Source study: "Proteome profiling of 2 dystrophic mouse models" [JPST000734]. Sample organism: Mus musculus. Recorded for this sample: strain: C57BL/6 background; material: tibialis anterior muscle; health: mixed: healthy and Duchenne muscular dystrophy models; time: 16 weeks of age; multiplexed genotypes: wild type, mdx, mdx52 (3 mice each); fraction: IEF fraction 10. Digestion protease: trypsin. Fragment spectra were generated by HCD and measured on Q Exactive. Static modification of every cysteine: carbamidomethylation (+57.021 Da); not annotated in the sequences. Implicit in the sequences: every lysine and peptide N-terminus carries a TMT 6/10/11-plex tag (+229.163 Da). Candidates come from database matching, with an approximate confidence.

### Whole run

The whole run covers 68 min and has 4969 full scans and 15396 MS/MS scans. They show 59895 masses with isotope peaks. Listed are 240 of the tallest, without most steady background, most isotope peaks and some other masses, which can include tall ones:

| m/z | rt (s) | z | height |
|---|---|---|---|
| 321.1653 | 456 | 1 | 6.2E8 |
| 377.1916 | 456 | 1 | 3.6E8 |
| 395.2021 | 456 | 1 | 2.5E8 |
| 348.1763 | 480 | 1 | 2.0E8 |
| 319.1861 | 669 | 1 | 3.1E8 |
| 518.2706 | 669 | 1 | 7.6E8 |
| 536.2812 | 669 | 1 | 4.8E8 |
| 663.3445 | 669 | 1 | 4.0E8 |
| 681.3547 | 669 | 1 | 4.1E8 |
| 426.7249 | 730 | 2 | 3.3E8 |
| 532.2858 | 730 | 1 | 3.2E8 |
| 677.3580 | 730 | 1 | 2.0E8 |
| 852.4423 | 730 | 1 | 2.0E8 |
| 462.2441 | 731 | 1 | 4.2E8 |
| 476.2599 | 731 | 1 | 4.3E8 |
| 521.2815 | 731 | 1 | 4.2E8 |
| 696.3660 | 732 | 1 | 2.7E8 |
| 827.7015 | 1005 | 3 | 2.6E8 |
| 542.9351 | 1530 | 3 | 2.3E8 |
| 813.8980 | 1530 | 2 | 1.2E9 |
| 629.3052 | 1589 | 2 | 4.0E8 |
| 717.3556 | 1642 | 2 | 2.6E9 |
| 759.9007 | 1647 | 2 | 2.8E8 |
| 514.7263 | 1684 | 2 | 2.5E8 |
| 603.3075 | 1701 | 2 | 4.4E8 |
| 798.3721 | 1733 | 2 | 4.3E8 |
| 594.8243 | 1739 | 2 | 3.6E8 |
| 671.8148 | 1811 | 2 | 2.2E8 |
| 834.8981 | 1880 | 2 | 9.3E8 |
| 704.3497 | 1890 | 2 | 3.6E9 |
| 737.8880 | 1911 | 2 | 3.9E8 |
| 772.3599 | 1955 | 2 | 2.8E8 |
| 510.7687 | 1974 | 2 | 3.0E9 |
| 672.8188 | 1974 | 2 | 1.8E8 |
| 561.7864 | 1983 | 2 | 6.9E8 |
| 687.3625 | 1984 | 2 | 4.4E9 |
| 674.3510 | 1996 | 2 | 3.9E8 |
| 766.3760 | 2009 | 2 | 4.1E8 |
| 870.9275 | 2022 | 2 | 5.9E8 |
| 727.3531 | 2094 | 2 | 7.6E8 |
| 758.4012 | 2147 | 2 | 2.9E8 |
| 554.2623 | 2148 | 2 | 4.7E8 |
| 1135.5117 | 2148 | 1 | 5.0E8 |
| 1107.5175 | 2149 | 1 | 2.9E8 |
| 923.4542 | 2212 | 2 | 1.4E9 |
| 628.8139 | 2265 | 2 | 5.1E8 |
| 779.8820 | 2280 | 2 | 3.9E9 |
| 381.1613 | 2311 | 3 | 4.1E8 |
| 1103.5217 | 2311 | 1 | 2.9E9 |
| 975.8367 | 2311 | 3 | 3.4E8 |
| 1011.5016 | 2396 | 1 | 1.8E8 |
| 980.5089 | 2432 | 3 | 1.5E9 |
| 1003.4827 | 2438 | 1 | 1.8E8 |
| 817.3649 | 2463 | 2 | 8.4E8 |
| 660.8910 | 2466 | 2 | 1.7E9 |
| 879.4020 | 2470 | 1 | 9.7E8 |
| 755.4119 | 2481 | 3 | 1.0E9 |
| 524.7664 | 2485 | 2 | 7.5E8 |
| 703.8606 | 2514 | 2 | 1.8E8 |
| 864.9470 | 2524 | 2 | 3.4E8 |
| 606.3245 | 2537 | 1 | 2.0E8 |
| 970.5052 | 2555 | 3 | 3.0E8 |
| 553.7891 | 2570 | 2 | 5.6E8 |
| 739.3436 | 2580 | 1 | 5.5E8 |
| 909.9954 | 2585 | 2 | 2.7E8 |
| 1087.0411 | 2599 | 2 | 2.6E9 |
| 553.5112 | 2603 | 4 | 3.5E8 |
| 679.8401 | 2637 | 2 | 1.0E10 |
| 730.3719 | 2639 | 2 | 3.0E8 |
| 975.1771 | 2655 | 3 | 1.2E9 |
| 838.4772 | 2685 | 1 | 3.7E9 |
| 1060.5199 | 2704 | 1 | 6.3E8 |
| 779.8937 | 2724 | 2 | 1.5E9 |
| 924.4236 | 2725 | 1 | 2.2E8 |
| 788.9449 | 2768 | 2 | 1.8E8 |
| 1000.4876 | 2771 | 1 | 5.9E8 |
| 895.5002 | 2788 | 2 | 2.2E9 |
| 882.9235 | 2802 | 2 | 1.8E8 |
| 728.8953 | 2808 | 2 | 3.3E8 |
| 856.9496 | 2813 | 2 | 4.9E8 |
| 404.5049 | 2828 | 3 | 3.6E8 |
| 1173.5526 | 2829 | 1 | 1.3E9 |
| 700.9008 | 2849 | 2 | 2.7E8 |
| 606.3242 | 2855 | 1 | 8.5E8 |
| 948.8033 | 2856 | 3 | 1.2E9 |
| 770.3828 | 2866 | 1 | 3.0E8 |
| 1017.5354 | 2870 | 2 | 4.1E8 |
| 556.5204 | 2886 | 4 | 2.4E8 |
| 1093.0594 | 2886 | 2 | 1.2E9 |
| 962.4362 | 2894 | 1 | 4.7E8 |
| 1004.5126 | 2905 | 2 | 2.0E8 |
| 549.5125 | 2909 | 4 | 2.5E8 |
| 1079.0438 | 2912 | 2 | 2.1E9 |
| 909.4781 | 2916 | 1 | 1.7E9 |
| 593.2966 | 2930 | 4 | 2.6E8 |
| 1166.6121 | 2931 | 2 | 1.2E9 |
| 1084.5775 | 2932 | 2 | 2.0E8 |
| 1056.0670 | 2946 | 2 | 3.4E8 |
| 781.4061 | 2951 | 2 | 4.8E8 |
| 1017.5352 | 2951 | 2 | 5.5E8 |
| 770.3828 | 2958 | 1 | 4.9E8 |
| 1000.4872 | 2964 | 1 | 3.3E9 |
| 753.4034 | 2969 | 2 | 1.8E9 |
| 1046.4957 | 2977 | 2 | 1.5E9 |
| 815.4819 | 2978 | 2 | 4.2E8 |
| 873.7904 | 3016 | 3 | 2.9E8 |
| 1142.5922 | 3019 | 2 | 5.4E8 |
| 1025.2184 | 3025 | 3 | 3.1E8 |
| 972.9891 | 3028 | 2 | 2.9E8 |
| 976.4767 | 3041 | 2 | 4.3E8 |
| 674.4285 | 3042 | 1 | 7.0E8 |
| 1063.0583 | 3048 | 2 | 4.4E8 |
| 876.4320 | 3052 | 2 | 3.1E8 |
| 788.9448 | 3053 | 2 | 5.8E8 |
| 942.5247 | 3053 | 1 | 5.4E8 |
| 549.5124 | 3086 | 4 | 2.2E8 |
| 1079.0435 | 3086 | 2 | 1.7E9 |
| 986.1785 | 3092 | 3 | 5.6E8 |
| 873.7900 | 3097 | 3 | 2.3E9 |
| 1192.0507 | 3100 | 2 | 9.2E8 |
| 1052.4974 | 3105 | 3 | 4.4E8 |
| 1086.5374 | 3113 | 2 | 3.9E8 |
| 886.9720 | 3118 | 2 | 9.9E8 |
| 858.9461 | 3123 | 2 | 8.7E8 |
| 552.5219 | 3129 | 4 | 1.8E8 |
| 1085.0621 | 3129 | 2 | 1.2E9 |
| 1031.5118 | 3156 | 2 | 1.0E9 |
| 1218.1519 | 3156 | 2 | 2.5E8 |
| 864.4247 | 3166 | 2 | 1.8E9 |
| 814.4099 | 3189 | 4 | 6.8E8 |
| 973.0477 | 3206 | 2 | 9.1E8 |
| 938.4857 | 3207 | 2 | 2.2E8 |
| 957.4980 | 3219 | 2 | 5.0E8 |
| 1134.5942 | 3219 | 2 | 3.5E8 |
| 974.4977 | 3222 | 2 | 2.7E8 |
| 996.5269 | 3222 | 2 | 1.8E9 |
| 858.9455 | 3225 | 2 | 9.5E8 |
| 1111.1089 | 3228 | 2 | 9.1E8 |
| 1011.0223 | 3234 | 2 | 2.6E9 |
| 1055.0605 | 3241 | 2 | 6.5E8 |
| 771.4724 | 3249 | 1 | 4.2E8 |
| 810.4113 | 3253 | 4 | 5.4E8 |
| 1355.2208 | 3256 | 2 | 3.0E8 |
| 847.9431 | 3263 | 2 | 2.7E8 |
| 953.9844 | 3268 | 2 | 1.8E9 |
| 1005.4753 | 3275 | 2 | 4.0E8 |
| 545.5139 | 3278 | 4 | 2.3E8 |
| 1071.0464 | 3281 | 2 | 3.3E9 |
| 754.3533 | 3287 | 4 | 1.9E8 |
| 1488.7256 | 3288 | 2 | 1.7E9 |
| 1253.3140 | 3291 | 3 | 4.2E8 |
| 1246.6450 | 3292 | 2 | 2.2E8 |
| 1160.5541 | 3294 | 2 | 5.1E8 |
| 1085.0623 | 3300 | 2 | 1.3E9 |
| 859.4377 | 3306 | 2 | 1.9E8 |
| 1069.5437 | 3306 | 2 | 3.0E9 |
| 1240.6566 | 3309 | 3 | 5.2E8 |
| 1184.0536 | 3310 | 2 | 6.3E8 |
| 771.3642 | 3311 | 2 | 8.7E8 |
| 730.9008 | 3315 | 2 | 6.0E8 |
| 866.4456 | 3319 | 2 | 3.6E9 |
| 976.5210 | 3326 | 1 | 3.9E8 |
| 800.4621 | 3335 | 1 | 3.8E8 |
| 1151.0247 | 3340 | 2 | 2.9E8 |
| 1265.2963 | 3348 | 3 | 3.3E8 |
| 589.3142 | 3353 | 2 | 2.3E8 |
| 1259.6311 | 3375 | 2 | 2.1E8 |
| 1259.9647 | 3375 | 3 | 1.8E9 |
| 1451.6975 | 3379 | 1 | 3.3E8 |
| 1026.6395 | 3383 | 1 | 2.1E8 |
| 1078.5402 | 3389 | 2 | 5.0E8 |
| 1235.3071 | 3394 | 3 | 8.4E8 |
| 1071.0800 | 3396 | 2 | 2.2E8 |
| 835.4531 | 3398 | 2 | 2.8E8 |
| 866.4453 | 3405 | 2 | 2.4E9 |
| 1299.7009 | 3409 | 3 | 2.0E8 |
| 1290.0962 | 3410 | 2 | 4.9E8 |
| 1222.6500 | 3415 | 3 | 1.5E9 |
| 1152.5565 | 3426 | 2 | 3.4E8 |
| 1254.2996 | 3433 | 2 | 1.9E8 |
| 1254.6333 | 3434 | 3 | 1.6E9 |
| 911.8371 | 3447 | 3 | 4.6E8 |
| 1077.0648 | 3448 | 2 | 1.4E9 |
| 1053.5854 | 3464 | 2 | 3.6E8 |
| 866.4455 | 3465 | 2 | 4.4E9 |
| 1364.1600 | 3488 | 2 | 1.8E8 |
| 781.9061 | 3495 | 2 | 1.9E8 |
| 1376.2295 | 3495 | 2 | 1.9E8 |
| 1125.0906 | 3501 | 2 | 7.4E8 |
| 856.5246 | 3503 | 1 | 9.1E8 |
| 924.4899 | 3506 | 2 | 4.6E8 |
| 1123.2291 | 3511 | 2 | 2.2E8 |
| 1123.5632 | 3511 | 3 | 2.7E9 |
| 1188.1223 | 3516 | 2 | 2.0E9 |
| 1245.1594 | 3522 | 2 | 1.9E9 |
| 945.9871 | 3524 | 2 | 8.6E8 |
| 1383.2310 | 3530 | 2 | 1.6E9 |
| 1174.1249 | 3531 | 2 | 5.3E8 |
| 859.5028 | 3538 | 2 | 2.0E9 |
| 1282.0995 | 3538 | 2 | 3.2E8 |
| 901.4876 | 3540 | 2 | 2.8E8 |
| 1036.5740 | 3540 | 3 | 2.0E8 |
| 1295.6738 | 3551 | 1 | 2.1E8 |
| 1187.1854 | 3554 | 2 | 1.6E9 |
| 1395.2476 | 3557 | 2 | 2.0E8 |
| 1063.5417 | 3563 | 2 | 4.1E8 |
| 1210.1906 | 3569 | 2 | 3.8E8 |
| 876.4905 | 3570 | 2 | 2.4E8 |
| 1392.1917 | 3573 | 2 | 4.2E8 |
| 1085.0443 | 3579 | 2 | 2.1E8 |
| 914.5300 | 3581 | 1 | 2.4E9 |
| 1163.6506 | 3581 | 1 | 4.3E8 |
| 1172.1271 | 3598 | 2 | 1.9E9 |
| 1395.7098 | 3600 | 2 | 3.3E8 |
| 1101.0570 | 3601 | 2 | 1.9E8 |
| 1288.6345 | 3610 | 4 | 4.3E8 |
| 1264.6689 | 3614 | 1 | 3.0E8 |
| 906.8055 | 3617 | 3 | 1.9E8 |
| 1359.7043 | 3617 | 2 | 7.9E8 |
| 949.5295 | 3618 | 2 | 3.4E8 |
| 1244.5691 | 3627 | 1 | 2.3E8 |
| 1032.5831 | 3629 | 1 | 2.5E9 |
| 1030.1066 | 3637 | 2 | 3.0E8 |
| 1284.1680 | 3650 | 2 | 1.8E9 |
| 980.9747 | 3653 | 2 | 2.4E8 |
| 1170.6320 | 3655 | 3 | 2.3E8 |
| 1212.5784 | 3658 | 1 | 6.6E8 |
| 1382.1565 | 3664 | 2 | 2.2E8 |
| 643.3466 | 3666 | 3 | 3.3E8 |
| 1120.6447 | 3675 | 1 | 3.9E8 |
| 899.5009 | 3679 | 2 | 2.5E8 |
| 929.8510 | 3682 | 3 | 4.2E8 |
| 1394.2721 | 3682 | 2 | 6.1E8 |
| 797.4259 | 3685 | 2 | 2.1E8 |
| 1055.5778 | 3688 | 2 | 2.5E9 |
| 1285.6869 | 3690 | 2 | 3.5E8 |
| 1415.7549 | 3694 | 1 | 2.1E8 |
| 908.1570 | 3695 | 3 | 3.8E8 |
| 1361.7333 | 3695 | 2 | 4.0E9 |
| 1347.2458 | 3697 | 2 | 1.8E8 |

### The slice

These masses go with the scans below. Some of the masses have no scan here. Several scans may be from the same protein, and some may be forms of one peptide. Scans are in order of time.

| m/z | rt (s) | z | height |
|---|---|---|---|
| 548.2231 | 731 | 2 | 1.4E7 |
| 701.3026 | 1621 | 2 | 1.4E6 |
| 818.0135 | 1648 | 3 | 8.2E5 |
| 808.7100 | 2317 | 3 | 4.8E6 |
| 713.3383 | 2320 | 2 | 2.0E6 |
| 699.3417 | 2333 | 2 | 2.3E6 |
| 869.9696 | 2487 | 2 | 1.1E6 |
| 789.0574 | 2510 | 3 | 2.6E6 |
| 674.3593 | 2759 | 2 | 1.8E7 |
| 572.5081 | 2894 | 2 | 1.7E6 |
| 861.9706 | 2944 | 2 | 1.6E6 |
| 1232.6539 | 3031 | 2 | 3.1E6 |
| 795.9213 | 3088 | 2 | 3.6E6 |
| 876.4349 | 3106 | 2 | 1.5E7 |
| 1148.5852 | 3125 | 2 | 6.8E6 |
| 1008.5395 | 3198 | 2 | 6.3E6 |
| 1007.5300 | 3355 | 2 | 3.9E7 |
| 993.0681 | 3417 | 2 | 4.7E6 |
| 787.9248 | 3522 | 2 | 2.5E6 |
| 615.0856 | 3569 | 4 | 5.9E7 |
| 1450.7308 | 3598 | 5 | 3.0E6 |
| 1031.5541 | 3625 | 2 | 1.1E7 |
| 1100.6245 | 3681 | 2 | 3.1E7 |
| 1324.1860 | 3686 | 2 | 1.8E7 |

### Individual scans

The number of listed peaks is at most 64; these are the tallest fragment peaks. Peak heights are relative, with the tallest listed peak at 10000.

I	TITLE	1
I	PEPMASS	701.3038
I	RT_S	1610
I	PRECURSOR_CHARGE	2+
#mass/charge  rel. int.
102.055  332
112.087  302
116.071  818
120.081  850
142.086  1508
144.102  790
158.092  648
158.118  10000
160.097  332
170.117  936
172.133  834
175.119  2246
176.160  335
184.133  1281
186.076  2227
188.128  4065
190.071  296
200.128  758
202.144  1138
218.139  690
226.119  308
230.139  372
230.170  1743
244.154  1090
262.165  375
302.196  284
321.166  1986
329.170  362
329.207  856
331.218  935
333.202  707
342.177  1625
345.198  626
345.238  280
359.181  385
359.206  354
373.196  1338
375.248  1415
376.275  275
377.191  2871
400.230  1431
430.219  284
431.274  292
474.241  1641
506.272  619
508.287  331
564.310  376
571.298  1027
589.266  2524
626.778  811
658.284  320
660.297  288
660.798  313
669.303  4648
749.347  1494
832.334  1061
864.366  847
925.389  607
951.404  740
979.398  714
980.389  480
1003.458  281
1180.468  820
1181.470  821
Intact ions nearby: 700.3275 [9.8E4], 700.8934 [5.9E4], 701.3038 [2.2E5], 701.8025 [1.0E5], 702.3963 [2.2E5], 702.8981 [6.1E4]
Putative IDs:
- EDDCM(+15.99)FPSR (very high, 98%)
Ion assignments: 102.055 E immonium, 112.087 R-17 immonium, 120.081 F immonium, 158.092 y1-17, 175.119 y1, 230.170 tag ion, 331.218 a1, 342.177 y3-17, 474.241 b2, 506.272 y4, 589.266 b3, 669.303 p-64(2+), 832.334 b5-64, 864.366 y7-64, 979.398 y8-64

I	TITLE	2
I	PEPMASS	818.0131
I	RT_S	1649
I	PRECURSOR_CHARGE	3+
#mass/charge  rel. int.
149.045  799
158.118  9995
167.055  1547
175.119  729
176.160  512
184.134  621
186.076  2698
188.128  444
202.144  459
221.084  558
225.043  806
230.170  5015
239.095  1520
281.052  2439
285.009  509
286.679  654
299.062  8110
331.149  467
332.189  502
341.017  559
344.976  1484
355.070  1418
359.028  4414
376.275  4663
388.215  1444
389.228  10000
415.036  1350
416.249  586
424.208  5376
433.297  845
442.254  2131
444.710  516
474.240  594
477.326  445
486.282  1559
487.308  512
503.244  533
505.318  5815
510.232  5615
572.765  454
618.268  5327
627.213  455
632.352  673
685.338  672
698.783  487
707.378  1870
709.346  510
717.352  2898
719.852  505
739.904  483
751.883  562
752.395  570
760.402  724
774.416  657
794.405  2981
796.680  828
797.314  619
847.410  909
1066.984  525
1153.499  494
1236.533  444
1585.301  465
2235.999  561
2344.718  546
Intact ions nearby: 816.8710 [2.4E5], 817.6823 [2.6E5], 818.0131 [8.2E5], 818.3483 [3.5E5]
Putative IDs:
- WRCDGDTDCM(+15.99)DSSDEK selected as M+1 (very high, 99%)
Ion assignments: 230.170 tag ion, 286.679 b2(2+), 376.275 y1, 416.249 b1, 424.208 b4(2+), 487.308 y2-18, 505.318 y2, 510.232 b6(2+), 618.268 b8(2+), 707.378 y4, 794.405 y5, 847.410 b4

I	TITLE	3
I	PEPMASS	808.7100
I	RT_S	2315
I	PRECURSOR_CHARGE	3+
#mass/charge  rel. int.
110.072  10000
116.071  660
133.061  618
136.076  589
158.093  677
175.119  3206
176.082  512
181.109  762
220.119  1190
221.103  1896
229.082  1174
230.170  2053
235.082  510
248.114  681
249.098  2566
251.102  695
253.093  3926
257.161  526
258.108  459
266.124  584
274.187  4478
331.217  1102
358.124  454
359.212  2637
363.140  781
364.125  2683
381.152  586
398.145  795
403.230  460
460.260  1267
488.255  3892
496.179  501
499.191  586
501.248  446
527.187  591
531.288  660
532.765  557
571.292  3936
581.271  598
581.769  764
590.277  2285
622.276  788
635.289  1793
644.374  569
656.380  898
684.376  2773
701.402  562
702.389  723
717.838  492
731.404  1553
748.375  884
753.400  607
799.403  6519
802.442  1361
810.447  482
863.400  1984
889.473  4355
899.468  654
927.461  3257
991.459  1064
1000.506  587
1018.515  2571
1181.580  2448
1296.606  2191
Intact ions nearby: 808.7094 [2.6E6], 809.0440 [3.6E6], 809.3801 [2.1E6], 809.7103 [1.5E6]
Putative IDs:
- EEM(+15.99)LN(+0.98)QHDYESASLQEVR (very high, 99%)
Ion assignments: 110.072 H immonium, 136.076 Y immonium, 158.093 y1-17, 175.119 y1, 230.170 tag ion, 253.093 int. HD, 257.161 y2-17, 258.108 int. QE, 266.124 int. QH, 274.187 y2, 331.217 a1, 359.212 b1, 381.152 int. N(+0.98)QH, 403.230 y3, 460.260 a2, 488.255 b2, 496.179 int. N(+0.98)QHD, 501.248 y9-17(2+), 531.288 y4, 571.292 b3-64, 622.276 b8(2+), 635.289 b3, 644.374 y5, 684.376 b4-64, 731.404 y6, 748.375 b4, 799.403 b5-64, 802.442 y7, 863.400 b5, 889.473 y8, 927.461 b6-64, 991.459 b6, 1000.506 y9-18, 1018.515 y9, 1181.580 y10, 1296.606 y11

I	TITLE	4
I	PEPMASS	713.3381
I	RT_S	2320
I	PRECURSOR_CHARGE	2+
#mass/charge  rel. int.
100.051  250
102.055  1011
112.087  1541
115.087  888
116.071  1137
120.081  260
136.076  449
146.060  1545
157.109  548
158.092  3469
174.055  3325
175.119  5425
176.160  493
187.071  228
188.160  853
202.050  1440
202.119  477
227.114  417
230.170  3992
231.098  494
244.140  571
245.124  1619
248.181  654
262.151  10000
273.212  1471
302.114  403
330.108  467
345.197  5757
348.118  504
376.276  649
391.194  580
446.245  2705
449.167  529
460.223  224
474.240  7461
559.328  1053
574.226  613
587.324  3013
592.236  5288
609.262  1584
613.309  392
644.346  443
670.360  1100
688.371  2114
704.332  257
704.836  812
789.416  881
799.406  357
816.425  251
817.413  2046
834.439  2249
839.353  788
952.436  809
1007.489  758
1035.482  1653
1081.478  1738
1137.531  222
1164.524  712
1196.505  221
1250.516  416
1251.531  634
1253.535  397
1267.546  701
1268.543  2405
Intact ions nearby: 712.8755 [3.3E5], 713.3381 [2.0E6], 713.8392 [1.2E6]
Putative IDs:
- DEITEW(+31.99)ESR (high, 90%)
Ion assignments: 102.055 E immonium, 112.087 R-17 immonium, 157.109 y1-18, 158.092 y1-17, 175.119 y1, 230.170 tag ion, 231.098 int. TE, 244.140 y2-18, 245.124 y2-17, 262.151 y2, 330.108 int. EW(+31.99)-18, 345.197 b1, 348.118 int. EW(+31.99), 391.194 y3, 446.245 a2, 449.167 int. TEW(+31.99), 474.240 b2, 559.328 a3, 587.324 b3, 592.236 y4-17, 609.262 y4, 670.360 b4-18, 688.371 b4, 704.332 p-18(2+), 789.416 a5, 799.406 b5-18, 817.413 b5, 839.353 y6, 952.436 y7, 1007.489 a6, 1035.482 b6, 1081.478 y8, 1164.524 b7

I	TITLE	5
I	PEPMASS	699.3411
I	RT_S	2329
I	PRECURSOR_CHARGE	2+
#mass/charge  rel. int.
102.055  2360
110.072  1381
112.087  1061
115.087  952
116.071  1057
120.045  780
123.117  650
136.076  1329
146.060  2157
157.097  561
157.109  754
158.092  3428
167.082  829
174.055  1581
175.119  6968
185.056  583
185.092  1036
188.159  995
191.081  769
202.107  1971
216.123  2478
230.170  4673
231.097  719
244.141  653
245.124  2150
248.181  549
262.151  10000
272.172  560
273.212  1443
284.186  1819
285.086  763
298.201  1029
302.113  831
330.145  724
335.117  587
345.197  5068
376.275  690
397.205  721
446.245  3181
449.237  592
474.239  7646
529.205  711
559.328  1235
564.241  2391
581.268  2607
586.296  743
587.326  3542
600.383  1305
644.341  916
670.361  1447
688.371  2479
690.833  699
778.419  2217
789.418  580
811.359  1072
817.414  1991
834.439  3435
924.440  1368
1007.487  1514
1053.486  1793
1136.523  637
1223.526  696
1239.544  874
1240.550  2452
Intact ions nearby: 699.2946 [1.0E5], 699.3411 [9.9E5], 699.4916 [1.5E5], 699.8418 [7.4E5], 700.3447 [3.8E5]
Against scan 4, this peptide measures about 27.99 Da lighter. Recurring here: scan 4's b1, b2, b3, b4, b5, y1 and y2. Moved by the same mass: scan 4's b6 to 1007.487, b7 to 1136.523, y4 to 581.268, y6 to 811.359, y7 to 924.440.
Putative IDs:
- DEITEW(+3.99)ESR (high, 90%)
Ion assignments: 102.055 E immonium, 112.087 R-17 immonium, 157.109 y1-18, 158.092 y1-17, 175.119 y1, 230.170 tag ion, 231.097 int. TE, 244.141 y2-18, 245.124 y2-17, 262.151 y2, 345.197 b1, 446.245 a2, 474.239 b2, 559.328 a3, 564.241 y4-17, 581.268 y4, 587.326 b3, 670.361 b4-18, 688.371 b4, 690.833 p-17(2+), 789.418 a5, 811.359 y6, 817.414 b5, 924.440 y7, 1007.487 b6, 1053.486 y8, 1136.523 b7

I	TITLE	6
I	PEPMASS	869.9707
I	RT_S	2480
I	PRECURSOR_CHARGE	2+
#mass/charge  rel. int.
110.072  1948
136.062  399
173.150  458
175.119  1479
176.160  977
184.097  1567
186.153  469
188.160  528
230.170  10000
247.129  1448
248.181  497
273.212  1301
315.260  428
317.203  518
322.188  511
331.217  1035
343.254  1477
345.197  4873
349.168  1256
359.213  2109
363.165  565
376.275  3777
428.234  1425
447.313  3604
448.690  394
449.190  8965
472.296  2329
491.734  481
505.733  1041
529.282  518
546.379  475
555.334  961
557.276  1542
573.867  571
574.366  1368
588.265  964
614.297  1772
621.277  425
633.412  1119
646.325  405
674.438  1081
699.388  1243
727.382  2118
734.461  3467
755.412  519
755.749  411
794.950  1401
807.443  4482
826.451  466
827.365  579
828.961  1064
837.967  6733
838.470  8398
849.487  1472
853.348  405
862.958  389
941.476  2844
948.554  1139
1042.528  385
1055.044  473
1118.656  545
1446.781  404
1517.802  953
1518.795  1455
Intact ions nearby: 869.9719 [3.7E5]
Putative IDs:
- DM(+15.99)EGLVDTSVAK (very high, 99%)
Ion assignments: 230.170 tag ion, 317.203 a1, 345.197 b1, 376.275 y1, 428.234 b2-64, 447.313 y2, 546.379 y3, 557.276 b3-64, 614.297 b4-64, 621.277 b3, 633.412 y4, 727.382 b5-64, 734.461 y5, 826.451 b6-64, 837.967 p-64(2+), 838.470 p-64(2+)+i, 849.487 y6, 941.476 b7-64, 948.554 y7, 1042.528 b8-64, 1118.656 y9

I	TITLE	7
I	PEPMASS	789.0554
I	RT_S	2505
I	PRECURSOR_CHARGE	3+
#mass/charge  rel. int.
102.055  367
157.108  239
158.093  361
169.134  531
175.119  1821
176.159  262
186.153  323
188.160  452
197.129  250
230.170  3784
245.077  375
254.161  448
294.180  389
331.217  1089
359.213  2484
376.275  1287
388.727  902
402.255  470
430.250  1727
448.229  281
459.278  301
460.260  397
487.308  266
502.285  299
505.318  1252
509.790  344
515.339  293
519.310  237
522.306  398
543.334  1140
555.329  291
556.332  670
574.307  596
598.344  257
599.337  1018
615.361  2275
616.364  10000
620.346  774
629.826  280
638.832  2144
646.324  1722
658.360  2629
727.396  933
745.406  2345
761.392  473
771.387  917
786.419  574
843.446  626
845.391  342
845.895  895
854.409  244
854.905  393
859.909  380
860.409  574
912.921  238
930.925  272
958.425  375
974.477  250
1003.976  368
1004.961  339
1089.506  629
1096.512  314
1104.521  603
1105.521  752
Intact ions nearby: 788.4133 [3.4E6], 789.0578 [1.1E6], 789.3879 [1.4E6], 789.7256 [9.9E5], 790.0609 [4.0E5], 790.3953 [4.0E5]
Putative IDs:
- EAIN(+0.98)QGMDEELERDEK (very high, 99%)
Ion assignments: 102.055 E immonium, 230.170 tag ion, 331.217 a1, 359.213 b1, 376.275 y1, 388.727 y4(2+), 402.255 a2, 430.250 b2, 487.308 y2-18, 505.318 y2, 509.790 y6(2+), 515.339 a3, 543.334 b3, 574.307 y7(2+), 620.346 y3, 629.826 y8-18(2+), 638.832 y8(2+), 658.360 b4, 786.419 b5, 843.446 b6, 845.895 y12-17(2+), 854.409 y12(2+), 854.905 y12(2+)+i, 930.925 b14(2+), 974.477 b7, 1003.976 y15(2+), 1089.506 b8

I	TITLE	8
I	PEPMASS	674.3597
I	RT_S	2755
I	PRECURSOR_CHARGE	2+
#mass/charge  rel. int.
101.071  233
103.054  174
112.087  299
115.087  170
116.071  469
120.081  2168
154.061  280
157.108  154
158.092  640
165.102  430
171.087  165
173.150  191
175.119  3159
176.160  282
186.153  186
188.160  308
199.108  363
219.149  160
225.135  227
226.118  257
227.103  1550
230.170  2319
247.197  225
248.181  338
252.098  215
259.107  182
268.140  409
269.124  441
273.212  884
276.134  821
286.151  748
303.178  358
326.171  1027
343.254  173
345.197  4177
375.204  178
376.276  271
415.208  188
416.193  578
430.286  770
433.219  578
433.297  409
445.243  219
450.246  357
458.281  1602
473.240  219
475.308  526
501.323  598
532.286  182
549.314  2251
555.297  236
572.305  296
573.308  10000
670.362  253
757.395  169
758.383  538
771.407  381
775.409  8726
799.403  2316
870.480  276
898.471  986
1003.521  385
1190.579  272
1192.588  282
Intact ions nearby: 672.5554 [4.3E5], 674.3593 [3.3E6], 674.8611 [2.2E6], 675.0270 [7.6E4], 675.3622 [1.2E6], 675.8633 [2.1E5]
Putative IDs:
- DLDPEVFQR (very high, 99%)
Ion assignments: 101.071 Q immonium, 112.087 R-17 immonium, 120.081 F immonium, 157.108 y1-18, 158.092 y1-17, 175.119 y1, 199.108 int. PE-28, 227.103 int. PE, 230.170 tag ion, 276.134 int. FQ, 286.151 y2-17, 303.178 y2, 326.171 int. LDP, 345.197 b1, 375.204 int. VFQ, 430.286 a2, 433.219 y3-17, 450.246 y3, 458.281 b2, 473.240 int. PEVF, 532.286 y4-17, 549.314 y4, 555.297 b3-18, 573.308 b3, 670.362 b4, 757.395 y6-18, 758.383 y6-17, 771.407 a5, 775.409 y6, 799.403 b5, 870.480 a6, 898.471 b6, 1003.521 y8

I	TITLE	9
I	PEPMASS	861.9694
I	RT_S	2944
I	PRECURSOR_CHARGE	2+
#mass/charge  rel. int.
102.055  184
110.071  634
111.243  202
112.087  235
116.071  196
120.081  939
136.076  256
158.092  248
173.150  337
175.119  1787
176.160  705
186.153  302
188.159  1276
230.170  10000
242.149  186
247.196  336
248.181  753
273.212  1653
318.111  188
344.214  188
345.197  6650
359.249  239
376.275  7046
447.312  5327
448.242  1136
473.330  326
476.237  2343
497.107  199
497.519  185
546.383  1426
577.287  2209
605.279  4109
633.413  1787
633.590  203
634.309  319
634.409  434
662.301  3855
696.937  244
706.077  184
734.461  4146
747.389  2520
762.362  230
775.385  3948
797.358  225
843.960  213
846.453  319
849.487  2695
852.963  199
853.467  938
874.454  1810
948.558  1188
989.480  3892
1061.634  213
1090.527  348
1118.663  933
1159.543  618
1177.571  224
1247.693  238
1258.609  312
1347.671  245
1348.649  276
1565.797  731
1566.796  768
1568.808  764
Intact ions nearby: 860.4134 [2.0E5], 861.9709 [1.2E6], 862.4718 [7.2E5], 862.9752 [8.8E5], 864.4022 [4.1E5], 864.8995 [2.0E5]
Against scan 6, this peptide measures about 16.00 Da lighter. Recurring here: scan 6's y1, y2, y3, y4, y5, y6, y7 and y9. Shifted by that mass: that scan's b3 to 605.279.
Putative IDs:
- DMEGLVDTSVAK (very high, 99%)
Ion assignments: 102.055 E immonium, 230.170 tag ion, 318.111 int. MEG, 345.197 b1, 359.249 y1-17, 376.275 y1, 447.312 y2, 448.242 a2, 476.237 b2, 546.383 y3, 577.287 a3, 605.279 b3, 633.413 y4, 634.309 a4, 662.301 b4, 734.461 y5, 747.389 a5, 775.385 b5, 846.453 a6, 849.487 y6, 852.963 p-18(2+), 874.454 b6, 948.558 y7, 989.480 b7, 1061.634 y8, 1090.527 b8, 1118.663 y9, 1159.543 b9-18, 1247.693 y10, 1258.609 b10-18, 1347.671 b11

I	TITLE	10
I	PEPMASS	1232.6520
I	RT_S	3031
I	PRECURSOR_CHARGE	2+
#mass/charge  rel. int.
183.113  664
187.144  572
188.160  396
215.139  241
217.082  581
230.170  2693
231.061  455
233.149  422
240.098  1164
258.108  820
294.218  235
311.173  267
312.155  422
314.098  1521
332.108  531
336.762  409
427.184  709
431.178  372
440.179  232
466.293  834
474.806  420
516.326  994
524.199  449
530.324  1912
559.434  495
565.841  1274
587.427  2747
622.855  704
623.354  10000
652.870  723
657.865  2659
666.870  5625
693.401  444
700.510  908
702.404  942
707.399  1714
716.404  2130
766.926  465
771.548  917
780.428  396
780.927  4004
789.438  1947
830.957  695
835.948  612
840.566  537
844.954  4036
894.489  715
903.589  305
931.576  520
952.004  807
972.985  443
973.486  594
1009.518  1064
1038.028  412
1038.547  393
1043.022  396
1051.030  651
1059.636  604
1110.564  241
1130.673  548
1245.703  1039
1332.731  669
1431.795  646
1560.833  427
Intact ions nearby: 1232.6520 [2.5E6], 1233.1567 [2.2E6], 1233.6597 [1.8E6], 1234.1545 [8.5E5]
Putative IDs:
- KLACQADSVEQVDDTILT (very high, 99%)
Ion assignments: 215.139 y2-18, 230.170 tag ion, 233.149 y2, 314.098 int. DDT-18, 332.108 int. DDT, 431.178 int. DSVE, 559.434 a1, 587.427 b1, 700.510 b2, 707.399 b9-18(2+), 716.404 b9(2+), 771.548 b3, 780.927 b10(2+), 835.948 b11-18(2+), 844.954 b11(2+), 894.489 b12(2+), 903.589 a4, 931.576 b4, 952.004 b13(2+), 1009.518 b14(2+), 1051.030 b15-18(2+), 1059.636 b5, 1130.673 b6, 1245.703 b7, 1332.731 b8, 1431.795 b9, 1560.833 b10

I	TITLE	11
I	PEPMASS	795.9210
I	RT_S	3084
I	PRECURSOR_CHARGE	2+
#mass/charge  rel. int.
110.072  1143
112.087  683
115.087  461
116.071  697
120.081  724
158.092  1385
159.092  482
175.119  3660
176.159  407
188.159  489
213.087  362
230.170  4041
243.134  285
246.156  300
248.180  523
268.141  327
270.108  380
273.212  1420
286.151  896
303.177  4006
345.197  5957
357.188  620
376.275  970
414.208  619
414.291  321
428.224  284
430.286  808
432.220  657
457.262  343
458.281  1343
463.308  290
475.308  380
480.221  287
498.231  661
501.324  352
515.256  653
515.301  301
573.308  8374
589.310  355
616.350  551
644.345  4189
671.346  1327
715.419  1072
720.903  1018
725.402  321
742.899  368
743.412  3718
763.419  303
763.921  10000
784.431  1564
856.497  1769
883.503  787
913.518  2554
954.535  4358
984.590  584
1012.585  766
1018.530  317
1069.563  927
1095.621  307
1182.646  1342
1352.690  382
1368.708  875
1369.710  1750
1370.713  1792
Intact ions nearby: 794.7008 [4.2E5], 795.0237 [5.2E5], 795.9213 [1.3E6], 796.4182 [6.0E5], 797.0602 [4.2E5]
Putative IDs:
- DLDAVLGVM(+15.99)EGAR (very high, 99%)
Ion assignments: 112.087 R-17 immonium, 158.092 y1-17, 175.119 y1, 230.170 tag ion, 246.156 y2, 286.151 y3-17, 303.177 y3, 345.197 b1, 414.208 y4-18, 430.286 a2, 432.220 y4, 458.281 b2, 515.256 y5-64, 573.308 b3, 616.350 a4, 644.345 b4, 671.346 y7-64, 715.419 a5, 725.402 b5-18, 743.412 b5, 763.921 p-64(2+), 784.431 y8-64, 856.497 b6, 883.503 y9-64, 913.518 b7, 954.535 y10-64, 984.590 a8, 1012.585 b8, 1018.530 y10, 1069.563 y11-64, 1095.621 b9-64, 1182.646 y12-64

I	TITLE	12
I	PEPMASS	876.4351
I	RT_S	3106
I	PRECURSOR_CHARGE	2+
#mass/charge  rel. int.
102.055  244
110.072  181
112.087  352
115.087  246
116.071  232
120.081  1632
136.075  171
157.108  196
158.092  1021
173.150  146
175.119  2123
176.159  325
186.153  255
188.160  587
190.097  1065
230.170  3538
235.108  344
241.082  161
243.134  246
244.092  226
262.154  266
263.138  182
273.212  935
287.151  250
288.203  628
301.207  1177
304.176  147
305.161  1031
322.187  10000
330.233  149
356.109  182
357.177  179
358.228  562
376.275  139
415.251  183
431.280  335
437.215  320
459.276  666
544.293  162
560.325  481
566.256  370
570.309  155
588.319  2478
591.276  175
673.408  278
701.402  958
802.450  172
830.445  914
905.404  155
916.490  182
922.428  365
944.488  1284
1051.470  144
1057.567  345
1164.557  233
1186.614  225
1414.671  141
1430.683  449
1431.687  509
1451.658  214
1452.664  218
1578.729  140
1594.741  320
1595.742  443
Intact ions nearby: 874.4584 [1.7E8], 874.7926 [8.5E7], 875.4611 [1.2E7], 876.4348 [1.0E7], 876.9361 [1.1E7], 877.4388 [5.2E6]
Putative IDs:
- AGTQ(+0.98)IENIEEDFR (very high, 99%)
Ion assignments: 102.055 E immonium, 112.087 R-17 immonium, 120.081 F immonium, 157.108 y1-18, 158.092 y1-17, 175.119 y1, 230.170 tag ion, 243.134 int. Q(+0.98)I, 244.092 int. EN, 273.212 a1, 301.207 b1, 304.176 y2-18, 305.161 y2-17, 322.187 y2, 330.233 a2, 357.177 int. IEN, 358.228 b2, 431.280 a3, 437.215 y3, 459.276 b3, 560.325 a4, 566.256 y4, 570.309 b4-18, 588.319 b4, 673.408 a5, 701.402 b5, 802.450 a6, 830.445 b6, 905.404 y7-17, 916.490 a7, 922.428 y7, 944.488 b7, 1051.470 y8, 1057.567 b8, 1164.557 y9, 1186.614 b9, 1430.683 b11, 1431.687 b11+i, 1451.658 y12, 1452.664 y12+i

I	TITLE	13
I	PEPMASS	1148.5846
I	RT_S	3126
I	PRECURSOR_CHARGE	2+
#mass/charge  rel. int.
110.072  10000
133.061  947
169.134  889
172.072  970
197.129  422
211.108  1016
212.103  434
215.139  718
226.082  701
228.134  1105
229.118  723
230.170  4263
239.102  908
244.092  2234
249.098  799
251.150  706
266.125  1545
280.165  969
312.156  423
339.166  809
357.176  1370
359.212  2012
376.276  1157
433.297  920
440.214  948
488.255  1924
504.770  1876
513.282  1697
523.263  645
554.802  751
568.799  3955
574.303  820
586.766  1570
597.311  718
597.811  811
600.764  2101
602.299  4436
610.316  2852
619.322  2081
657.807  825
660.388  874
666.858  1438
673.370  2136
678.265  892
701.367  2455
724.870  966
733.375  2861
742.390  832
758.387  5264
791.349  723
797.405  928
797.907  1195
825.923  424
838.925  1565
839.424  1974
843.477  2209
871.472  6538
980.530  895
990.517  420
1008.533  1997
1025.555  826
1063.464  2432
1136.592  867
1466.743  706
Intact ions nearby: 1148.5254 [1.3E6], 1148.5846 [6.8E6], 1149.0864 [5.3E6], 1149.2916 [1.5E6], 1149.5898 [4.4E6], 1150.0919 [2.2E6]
Putative IDs:
- EENVGLHQTLDQTLNELN (very high, 99%)
Ion assignments: 110.072 H immonium, 133.061 y1, 197.129 int. TL-18, 215.139 int. TL, 226.082 int. EN-18, 228.134 y2-18, 229.118 y2-17, 230.170 tag ion, 244.092 int. EN, 251.150 int. LH, 266.125 int. HQ, 357.176 y3-18, 359.212 b1, 488.255 b2, 574.303 a3, 602.299 b3, 610.316 b9-18(2+), 619.322 b9(2+), 666.858 b10-18(2+), 673.370 a4, 701.367 b4, 724.870 b11-17(2+), 733.375 b11(2+), 758.387 b5, 797.405 b12(2+), 797.907 b12(2+)+i, 838.925 b13-18(2+), 839.424 b13-17(2+), 843.477 a6, 871.472 b6, 980.530 a7, 990.517 b7-18, 1008.533 b7, 1136.592 b8

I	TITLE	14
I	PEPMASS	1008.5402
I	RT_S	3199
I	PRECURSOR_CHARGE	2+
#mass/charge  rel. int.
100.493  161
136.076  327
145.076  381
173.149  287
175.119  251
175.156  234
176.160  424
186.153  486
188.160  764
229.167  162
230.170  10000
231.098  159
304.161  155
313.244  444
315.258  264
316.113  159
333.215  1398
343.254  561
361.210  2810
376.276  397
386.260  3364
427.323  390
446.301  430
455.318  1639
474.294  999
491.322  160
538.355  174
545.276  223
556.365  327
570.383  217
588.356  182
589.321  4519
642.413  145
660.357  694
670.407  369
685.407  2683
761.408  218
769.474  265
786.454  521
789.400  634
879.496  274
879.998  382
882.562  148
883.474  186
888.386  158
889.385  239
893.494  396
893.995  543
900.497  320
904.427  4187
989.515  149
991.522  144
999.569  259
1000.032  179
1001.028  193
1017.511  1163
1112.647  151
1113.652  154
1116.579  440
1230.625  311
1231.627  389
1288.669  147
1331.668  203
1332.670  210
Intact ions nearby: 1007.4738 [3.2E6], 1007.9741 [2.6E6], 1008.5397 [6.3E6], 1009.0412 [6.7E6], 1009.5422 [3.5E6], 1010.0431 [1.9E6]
Putative IDs:
- MLDAEDIVNTPKPD (very high, 99%)
Ion assignments: 230.170 tag ion, 231.098 y2, 316.113 int. DAE, 333.215 a1, 361.210 b1, 427.323 int. PK-28, 446.301 a2, 455.318 int. PK, 474.294 b2, 538.355 int. TPK-18, 556.365 int. TPK, 588.356 y3, 589.321 b3, 660.357 b4, 670.407 int. NTPK, 685.407 y4, 761.408 a5, 786.454 y5, 789.400 b5, 883.474 y6-17, 893.494 b12(2+), 893.995 b12(2+)+i, 900.497 y6, 904.427 b6, 989.515 a7, 999.569 y7, 1000.032 p-17(2+), 1017.511 b7, 1112.647 y8, 1113.652 y8+i, 1116.579 b8, 1230.625 b9, 1231.627 b9+i, 1331.668 b10, 1332.670 b10+i

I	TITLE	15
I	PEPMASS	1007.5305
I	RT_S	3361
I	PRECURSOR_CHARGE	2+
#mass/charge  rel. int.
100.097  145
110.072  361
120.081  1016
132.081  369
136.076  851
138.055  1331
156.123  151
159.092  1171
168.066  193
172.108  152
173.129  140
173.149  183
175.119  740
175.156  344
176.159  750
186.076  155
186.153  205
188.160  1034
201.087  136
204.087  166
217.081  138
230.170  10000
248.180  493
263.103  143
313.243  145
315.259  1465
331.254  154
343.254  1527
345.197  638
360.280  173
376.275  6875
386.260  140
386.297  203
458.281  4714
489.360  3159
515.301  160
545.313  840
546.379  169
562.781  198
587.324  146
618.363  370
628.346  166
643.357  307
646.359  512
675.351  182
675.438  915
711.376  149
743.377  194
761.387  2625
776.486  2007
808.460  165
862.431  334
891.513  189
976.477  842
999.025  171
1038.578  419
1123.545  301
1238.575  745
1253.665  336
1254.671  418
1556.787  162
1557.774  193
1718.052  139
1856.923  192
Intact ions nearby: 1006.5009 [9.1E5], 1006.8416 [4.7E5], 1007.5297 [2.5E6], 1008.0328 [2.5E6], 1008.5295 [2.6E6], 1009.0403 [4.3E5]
Putative IDs:
- LDSTDTNFDTWIK (very high, 99%)
Ion assignments: 120.081 F immonium, 159.092 W immonium, 217.081 int. TD, 230.170 tag ion, 263.103 int. FD, 315.259 a1, 343.254 b1, 376.275 y1, 458.281 b2, 489.360 y2, 545.313 b3, 618.363 a4, 628.346 b4-18, 646.359 b4, 675.438 y3, 743.377 b5-18, 761.387 b5, 776.486 y4, 862.431 b6, 891.513 y5, 976.477 b7, 999.025 p-17(2+), 1038.578 y6, 1123.545 b8, 1238.575 b9, 1253.665 y8, 1254.671 y8+i, 1556.787 y11

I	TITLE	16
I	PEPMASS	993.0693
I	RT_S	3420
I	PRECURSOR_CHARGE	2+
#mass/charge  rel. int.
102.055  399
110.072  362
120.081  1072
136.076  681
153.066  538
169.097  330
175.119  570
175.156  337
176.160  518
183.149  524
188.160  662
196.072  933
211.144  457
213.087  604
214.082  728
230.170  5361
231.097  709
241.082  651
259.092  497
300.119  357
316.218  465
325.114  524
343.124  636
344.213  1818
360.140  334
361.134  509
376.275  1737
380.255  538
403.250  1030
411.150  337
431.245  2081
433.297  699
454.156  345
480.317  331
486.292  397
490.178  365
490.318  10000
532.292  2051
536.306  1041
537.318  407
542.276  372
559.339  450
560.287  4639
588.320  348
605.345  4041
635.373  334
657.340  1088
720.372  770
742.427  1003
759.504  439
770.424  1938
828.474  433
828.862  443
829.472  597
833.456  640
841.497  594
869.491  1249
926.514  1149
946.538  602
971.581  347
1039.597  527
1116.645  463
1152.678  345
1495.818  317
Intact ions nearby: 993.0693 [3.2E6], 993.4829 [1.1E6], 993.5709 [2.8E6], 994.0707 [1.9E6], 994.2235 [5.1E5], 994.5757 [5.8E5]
Putative IDs:
- NSEPLVGIILDN(+0.98)GGK (very high, 99%)
Ion assignments: 102.055 E immonium, 183.149 int. PL-28, 211.144 int. PL, 230.170 tag ion, 316.218 a1, 344.213 b1, 376.275 y1, 403.250 a2, 431.245 b2, 433.297 y2, 480.317 int. PLVGI, 490.318 y3, 532.292 a3, 542.276 b3-18, 560.287 b3, 588.320 y4-17, 605.345 y4, 657.340 b4, 720.372 y5, 742.427 a5, 770.424 b5, 833.456 y6, 841.497 a6, 869.491 b6, 926.514 b7, 946.538 y7, 1039.597 b8, 1116.645 y9, 1152.678 b9, 1495.818 b12

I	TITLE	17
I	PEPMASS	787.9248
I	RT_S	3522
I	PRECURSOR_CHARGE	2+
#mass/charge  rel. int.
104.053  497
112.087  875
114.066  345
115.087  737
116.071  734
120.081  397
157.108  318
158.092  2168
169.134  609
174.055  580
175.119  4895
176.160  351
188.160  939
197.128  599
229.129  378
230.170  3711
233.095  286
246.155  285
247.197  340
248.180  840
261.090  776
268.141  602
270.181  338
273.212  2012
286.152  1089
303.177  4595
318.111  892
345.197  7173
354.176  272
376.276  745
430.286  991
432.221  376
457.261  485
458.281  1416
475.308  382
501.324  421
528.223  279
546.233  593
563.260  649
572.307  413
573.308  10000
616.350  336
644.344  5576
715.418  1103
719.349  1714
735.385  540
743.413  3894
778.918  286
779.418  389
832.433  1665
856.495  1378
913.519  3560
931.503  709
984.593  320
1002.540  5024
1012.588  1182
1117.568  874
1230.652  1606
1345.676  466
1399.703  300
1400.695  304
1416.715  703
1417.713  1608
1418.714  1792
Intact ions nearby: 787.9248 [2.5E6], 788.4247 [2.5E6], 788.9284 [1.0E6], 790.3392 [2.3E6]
Compared with scan 11, this peptide measures about 15.99 Da lighter. Recurring here: scan 11's b5, b6, b7, b8, y1, y2, y3 and y4. Shifted by that mass: scan 11's y10 to 1002.540.
Putative IDs:
- DLDAVLGVMEGAR (very high, 99%)
Ion assignments: 104.053 M immonium, 112.087 R-17 immonium, 157.108 y1-18, 158.092 y1-17, 175.119 y1, 229.129 y2-17, 230.170 tag ion, 233.095 int. ME-28, 246.155 y2, 261.090 int. ME, 270.181 int. VLG, 286.152 y3-17, 303.177 y3, 318.111 int. MEG, 345.197 b1, 430.286 a2, 432.221 y4, 458.281 b2, 546.233 y5-17, 563.260 y5, 573.308 b3, 616.350 a4, 644.344 b4, 715.418 a5, 719.349 y7, 743.413 b5, 778.918 p-18(2+), 779.418 p-18(2+)+i, 832.433 y8, 856.495 b6, 913.519 b7, 931.503 y9, 984.593 a8, 1002.540 y10, 1012.588 b8, 1117.568 y11, 1230.652 y12

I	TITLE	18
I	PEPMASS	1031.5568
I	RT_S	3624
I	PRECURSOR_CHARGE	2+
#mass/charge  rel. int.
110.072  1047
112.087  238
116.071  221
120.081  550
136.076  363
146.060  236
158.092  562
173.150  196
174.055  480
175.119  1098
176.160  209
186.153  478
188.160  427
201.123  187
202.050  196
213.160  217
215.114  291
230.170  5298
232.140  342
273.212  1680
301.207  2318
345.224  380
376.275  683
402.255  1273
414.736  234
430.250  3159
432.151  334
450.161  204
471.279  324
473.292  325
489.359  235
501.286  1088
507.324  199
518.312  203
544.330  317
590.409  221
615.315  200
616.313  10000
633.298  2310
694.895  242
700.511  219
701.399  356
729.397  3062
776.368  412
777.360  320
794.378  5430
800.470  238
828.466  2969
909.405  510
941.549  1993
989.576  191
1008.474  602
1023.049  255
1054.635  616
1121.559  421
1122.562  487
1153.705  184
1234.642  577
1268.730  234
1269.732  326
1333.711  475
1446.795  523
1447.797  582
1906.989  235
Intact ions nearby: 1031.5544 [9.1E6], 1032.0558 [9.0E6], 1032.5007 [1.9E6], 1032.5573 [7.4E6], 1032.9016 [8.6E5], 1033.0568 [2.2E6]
Putative IDs:
- AEADIVLLVDGSW(+31.99)SIGR (high, 85%)
Ion assignments: 112.087 R-17 immonium, 158.092 y1-17, 175.119 y1, 201.123 int. SI, 213.160 int. IV, 215.114 y2-17, 230.170 tag ion, 232.140 y2, 273.212 a1, 301.207 b1, 345.224 y3, 402.255 a2, 430.250 b2, 450.161 int. GSW(+31.99)S, 473.292 a3, 501.286 b3, 616.313 b4, 633.298 y5-17, 701.399 a5, 729.397 b5, 776.368 y7-18, 777.360 y7-17, 794.378 y7, 800.470 a6, 828.466 b6, 909.405 y8, 941.549 b7, 1008.474 y9, 1023.049 p-17(2+), 1054.635 b8, 1121.559 y10, 1122.562 y10+i, 1153.705 b9, 1234.642 y11, 1268.730 b10, 1269.732 b10+i, 1333.711 y12, 1446.795 y13, 1447.797 y13+i

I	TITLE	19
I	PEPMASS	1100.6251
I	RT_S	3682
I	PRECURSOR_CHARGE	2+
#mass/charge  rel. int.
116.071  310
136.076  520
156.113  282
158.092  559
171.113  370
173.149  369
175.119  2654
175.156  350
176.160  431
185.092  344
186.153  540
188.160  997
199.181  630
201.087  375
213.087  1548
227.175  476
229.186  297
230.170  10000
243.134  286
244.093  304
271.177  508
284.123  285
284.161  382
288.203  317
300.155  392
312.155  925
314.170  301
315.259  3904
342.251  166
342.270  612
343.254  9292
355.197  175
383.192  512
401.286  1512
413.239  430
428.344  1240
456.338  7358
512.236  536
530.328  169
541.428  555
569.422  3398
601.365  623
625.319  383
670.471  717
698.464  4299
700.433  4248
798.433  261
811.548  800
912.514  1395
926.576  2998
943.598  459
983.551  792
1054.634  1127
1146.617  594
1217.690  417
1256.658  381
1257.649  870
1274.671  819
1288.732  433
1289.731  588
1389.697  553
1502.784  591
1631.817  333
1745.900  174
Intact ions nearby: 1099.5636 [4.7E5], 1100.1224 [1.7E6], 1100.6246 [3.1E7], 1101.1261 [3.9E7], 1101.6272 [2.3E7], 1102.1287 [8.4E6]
Putative IDs:
- LLLELDQYAPDVAELIR (very high, 99%)
Ion assignments: 136.076 Y immonium, 158.092 y1-17, 171.113 int. VA, 175.119 y1, 185.092 int. PD-28, 199.181 int. LL-28, 201.087 int. AE, 213.087 int. PD, 227.175 int. LL, 230.170 tag ion, 243.134 int. LE, 244.093 int. DQ, 271.177 y2-17, 284.123 int. APD, 288.203 y2, 300.155 int. VAE, 312.155 int. PDV, 314.170 int. AEL, 315.259 a1, 343.254 b1, 383.192 int. APDV, 401.286 y3, 413.239 int. VAEL, 428.344 a2, 456.338 b2, 512.236 int. PDVAE, 530.328 y4, 541.428 a3, 569.422 b3, 601.365 y5, 625.319 int. PDVAEL, 670.471 a4, 698.464 b4, 700.433 y6, 798.433 y7-17, 811.548 b5, 912.514 y8, 926.576 b6, 983.551 y9, 1054.634 b7, 1146.617 y10, 1217.690 b8, 1256.658 y11-18, 1257.649 y11-17, 1274.671 y11, 1288.732 b9, 1289.731 b9+i, 1389.697 y12, 1502.784 y13, 1631.817 y14

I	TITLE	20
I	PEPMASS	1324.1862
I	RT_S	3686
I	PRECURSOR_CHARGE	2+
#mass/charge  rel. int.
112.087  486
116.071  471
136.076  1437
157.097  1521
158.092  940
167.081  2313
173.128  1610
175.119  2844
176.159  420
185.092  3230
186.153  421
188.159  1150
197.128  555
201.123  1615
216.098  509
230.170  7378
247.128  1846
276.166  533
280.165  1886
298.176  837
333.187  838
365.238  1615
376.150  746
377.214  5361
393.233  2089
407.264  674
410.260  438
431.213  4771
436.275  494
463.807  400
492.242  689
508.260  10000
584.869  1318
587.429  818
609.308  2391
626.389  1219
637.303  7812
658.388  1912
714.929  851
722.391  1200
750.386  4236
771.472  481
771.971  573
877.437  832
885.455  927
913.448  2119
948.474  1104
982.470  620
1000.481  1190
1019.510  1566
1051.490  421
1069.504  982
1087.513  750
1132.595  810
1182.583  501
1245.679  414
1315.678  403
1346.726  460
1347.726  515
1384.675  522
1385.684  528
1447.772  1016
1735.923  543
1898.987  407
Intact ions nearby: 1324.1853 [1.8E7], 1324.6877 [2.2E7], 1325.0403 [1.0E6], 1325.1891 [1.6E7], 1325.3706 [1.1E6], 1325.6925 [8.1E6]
Putative IDs:
- YDELYSSLTTLLAAGSQLDTTR (very high, 99%)
Ion assignments: 112.087 R-17 immonium, 136.076 Y immonium, 158.092 y1-17, 173.128 int. SL-28, 175.119 y1, 201.123 int. SL, 216.098 int. SQ, 230.170 tag ion, 276.166 y2, 365.238 a1, 377.214 y3, 393.233 b1, 431.213 int. LDTT, 492.242 y4, 508.260 b2, 609.308 a3, 637.303 b3, 722.391 a4, 750.386 b4, 877.437 y8, 885.455 a5, 913.448 b5, 948.474 y9, 982.470 b6-18, 1000.481 b6, 1019.510 y10, 1069.504 b7-18, 1087.513 b7, 1132.595 y11, 1182.583 b8-18, 1245.679 y12, 1315.678 p-17(2+), 1346.726 y13, 1347.726 y13+i, 1384.675 b10-18, 1385.684 b10-18+i, 1447.772 y14

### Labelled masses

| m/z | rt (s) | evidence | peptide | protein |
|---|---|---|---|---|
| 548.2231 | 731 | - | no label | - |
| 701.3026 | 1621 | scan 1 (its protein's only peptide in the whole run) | EDDCM(+15.99)FPSR | Poglut1 (rests on one peptide) |
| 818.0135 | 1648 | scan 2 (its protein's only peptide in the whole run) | WRCDGDTDCM(+15.99)DSSDEK selected as M+1 | Lrp1 (rests on one peptide) |
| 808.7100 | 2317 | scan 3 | EEM(+15.99)LN(+0.98)QHDYESASLQEVR | Actn3 |
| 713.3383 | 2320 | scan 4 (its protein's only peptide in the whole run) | DEITEW(+31.99)ESR | Snx1 (rests on one peptide) |
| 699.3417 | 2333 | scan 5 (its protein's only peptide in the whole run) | DEITEW(+3.99)ESR | Snx1 (rests on one peptide) |
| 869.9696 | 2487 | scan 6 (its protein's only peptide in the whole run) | DM(+15.99)EGLVDTSVAK | Tsc2 (or a close relative) (rests on one peptide) |
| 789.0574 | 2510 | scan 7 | EAIN(+0.98)QGMDEELERDEK | Pdhb |
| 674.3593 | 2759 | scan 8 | DLDPEVFQR | Ubr4 |
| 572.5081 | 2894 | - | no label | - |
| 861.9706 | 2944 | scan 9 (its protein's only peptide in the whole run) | DMEGLVDTSVAK | Tsc2 (or a close relative) (rests on one peptide) |
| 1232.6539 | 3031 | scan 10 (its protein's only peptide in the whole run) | KLACQADSVEQVDDTILT | Gcn1 (rests on one peptide) |
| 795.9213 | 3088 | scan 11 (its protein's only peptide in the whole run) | DLDAVLGVM(+15.99)EGAR | Pld4 (rests on one peptide) |
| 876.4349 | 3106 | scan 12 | AGTQ(+0.98)IENIEEDFR | Actn3 (or a close relative) |
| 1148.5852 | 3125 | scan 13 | EENVGLHQTLDQTLNELN | Tpm4 |
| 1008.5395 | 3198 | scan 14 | MLDAEDIVNTPKPD | Actn3 (or a close relative) |
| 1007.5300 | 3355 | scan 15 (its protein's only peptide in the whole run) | LDSTDTNFDTWIK | Sugt1 (rests on one peptide) |
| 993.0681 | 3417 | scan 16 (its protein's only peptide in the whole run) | NSEPLVGIILDN(+0.98)GGK | Col14a1 (rests on one peptide) |
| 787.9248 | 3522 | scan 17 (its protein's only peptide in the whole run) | DLDAVLGVMEGAR | Pld4 (rests on one peptide) |
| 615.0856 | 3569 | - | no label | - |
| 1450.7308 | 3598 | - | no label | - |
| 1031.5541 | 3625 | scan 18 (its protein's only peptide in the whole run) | AEADIVLLVDGSW(+31.99)SIGR | Col12a1 (rests on one peptide) |
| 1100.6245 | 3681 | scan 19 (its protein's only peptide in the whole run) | LLLELDQYAPDVAELIR | Pigu (rests on one peptide) |
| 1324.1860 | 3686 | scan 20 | YDELYSSLTTLLAAGSQLDTTR | Ubr4 |

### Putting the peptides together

- Scans 3, 12 and 14: 3 peptides of Alpha-actinin-3 (Actn3, O88990). These scans cover residues 61-73, 234-247 and 427-444 of its 900 residues. 2 of the peptides could also come from a close relative.
- Scans 8 and 20: 2 peptides of E3 ubiquitin-protein ligase UBR4 (Ubr4, A2AN08). These scans cover residues 963-984 and 2562-2570 of its 5180 residues.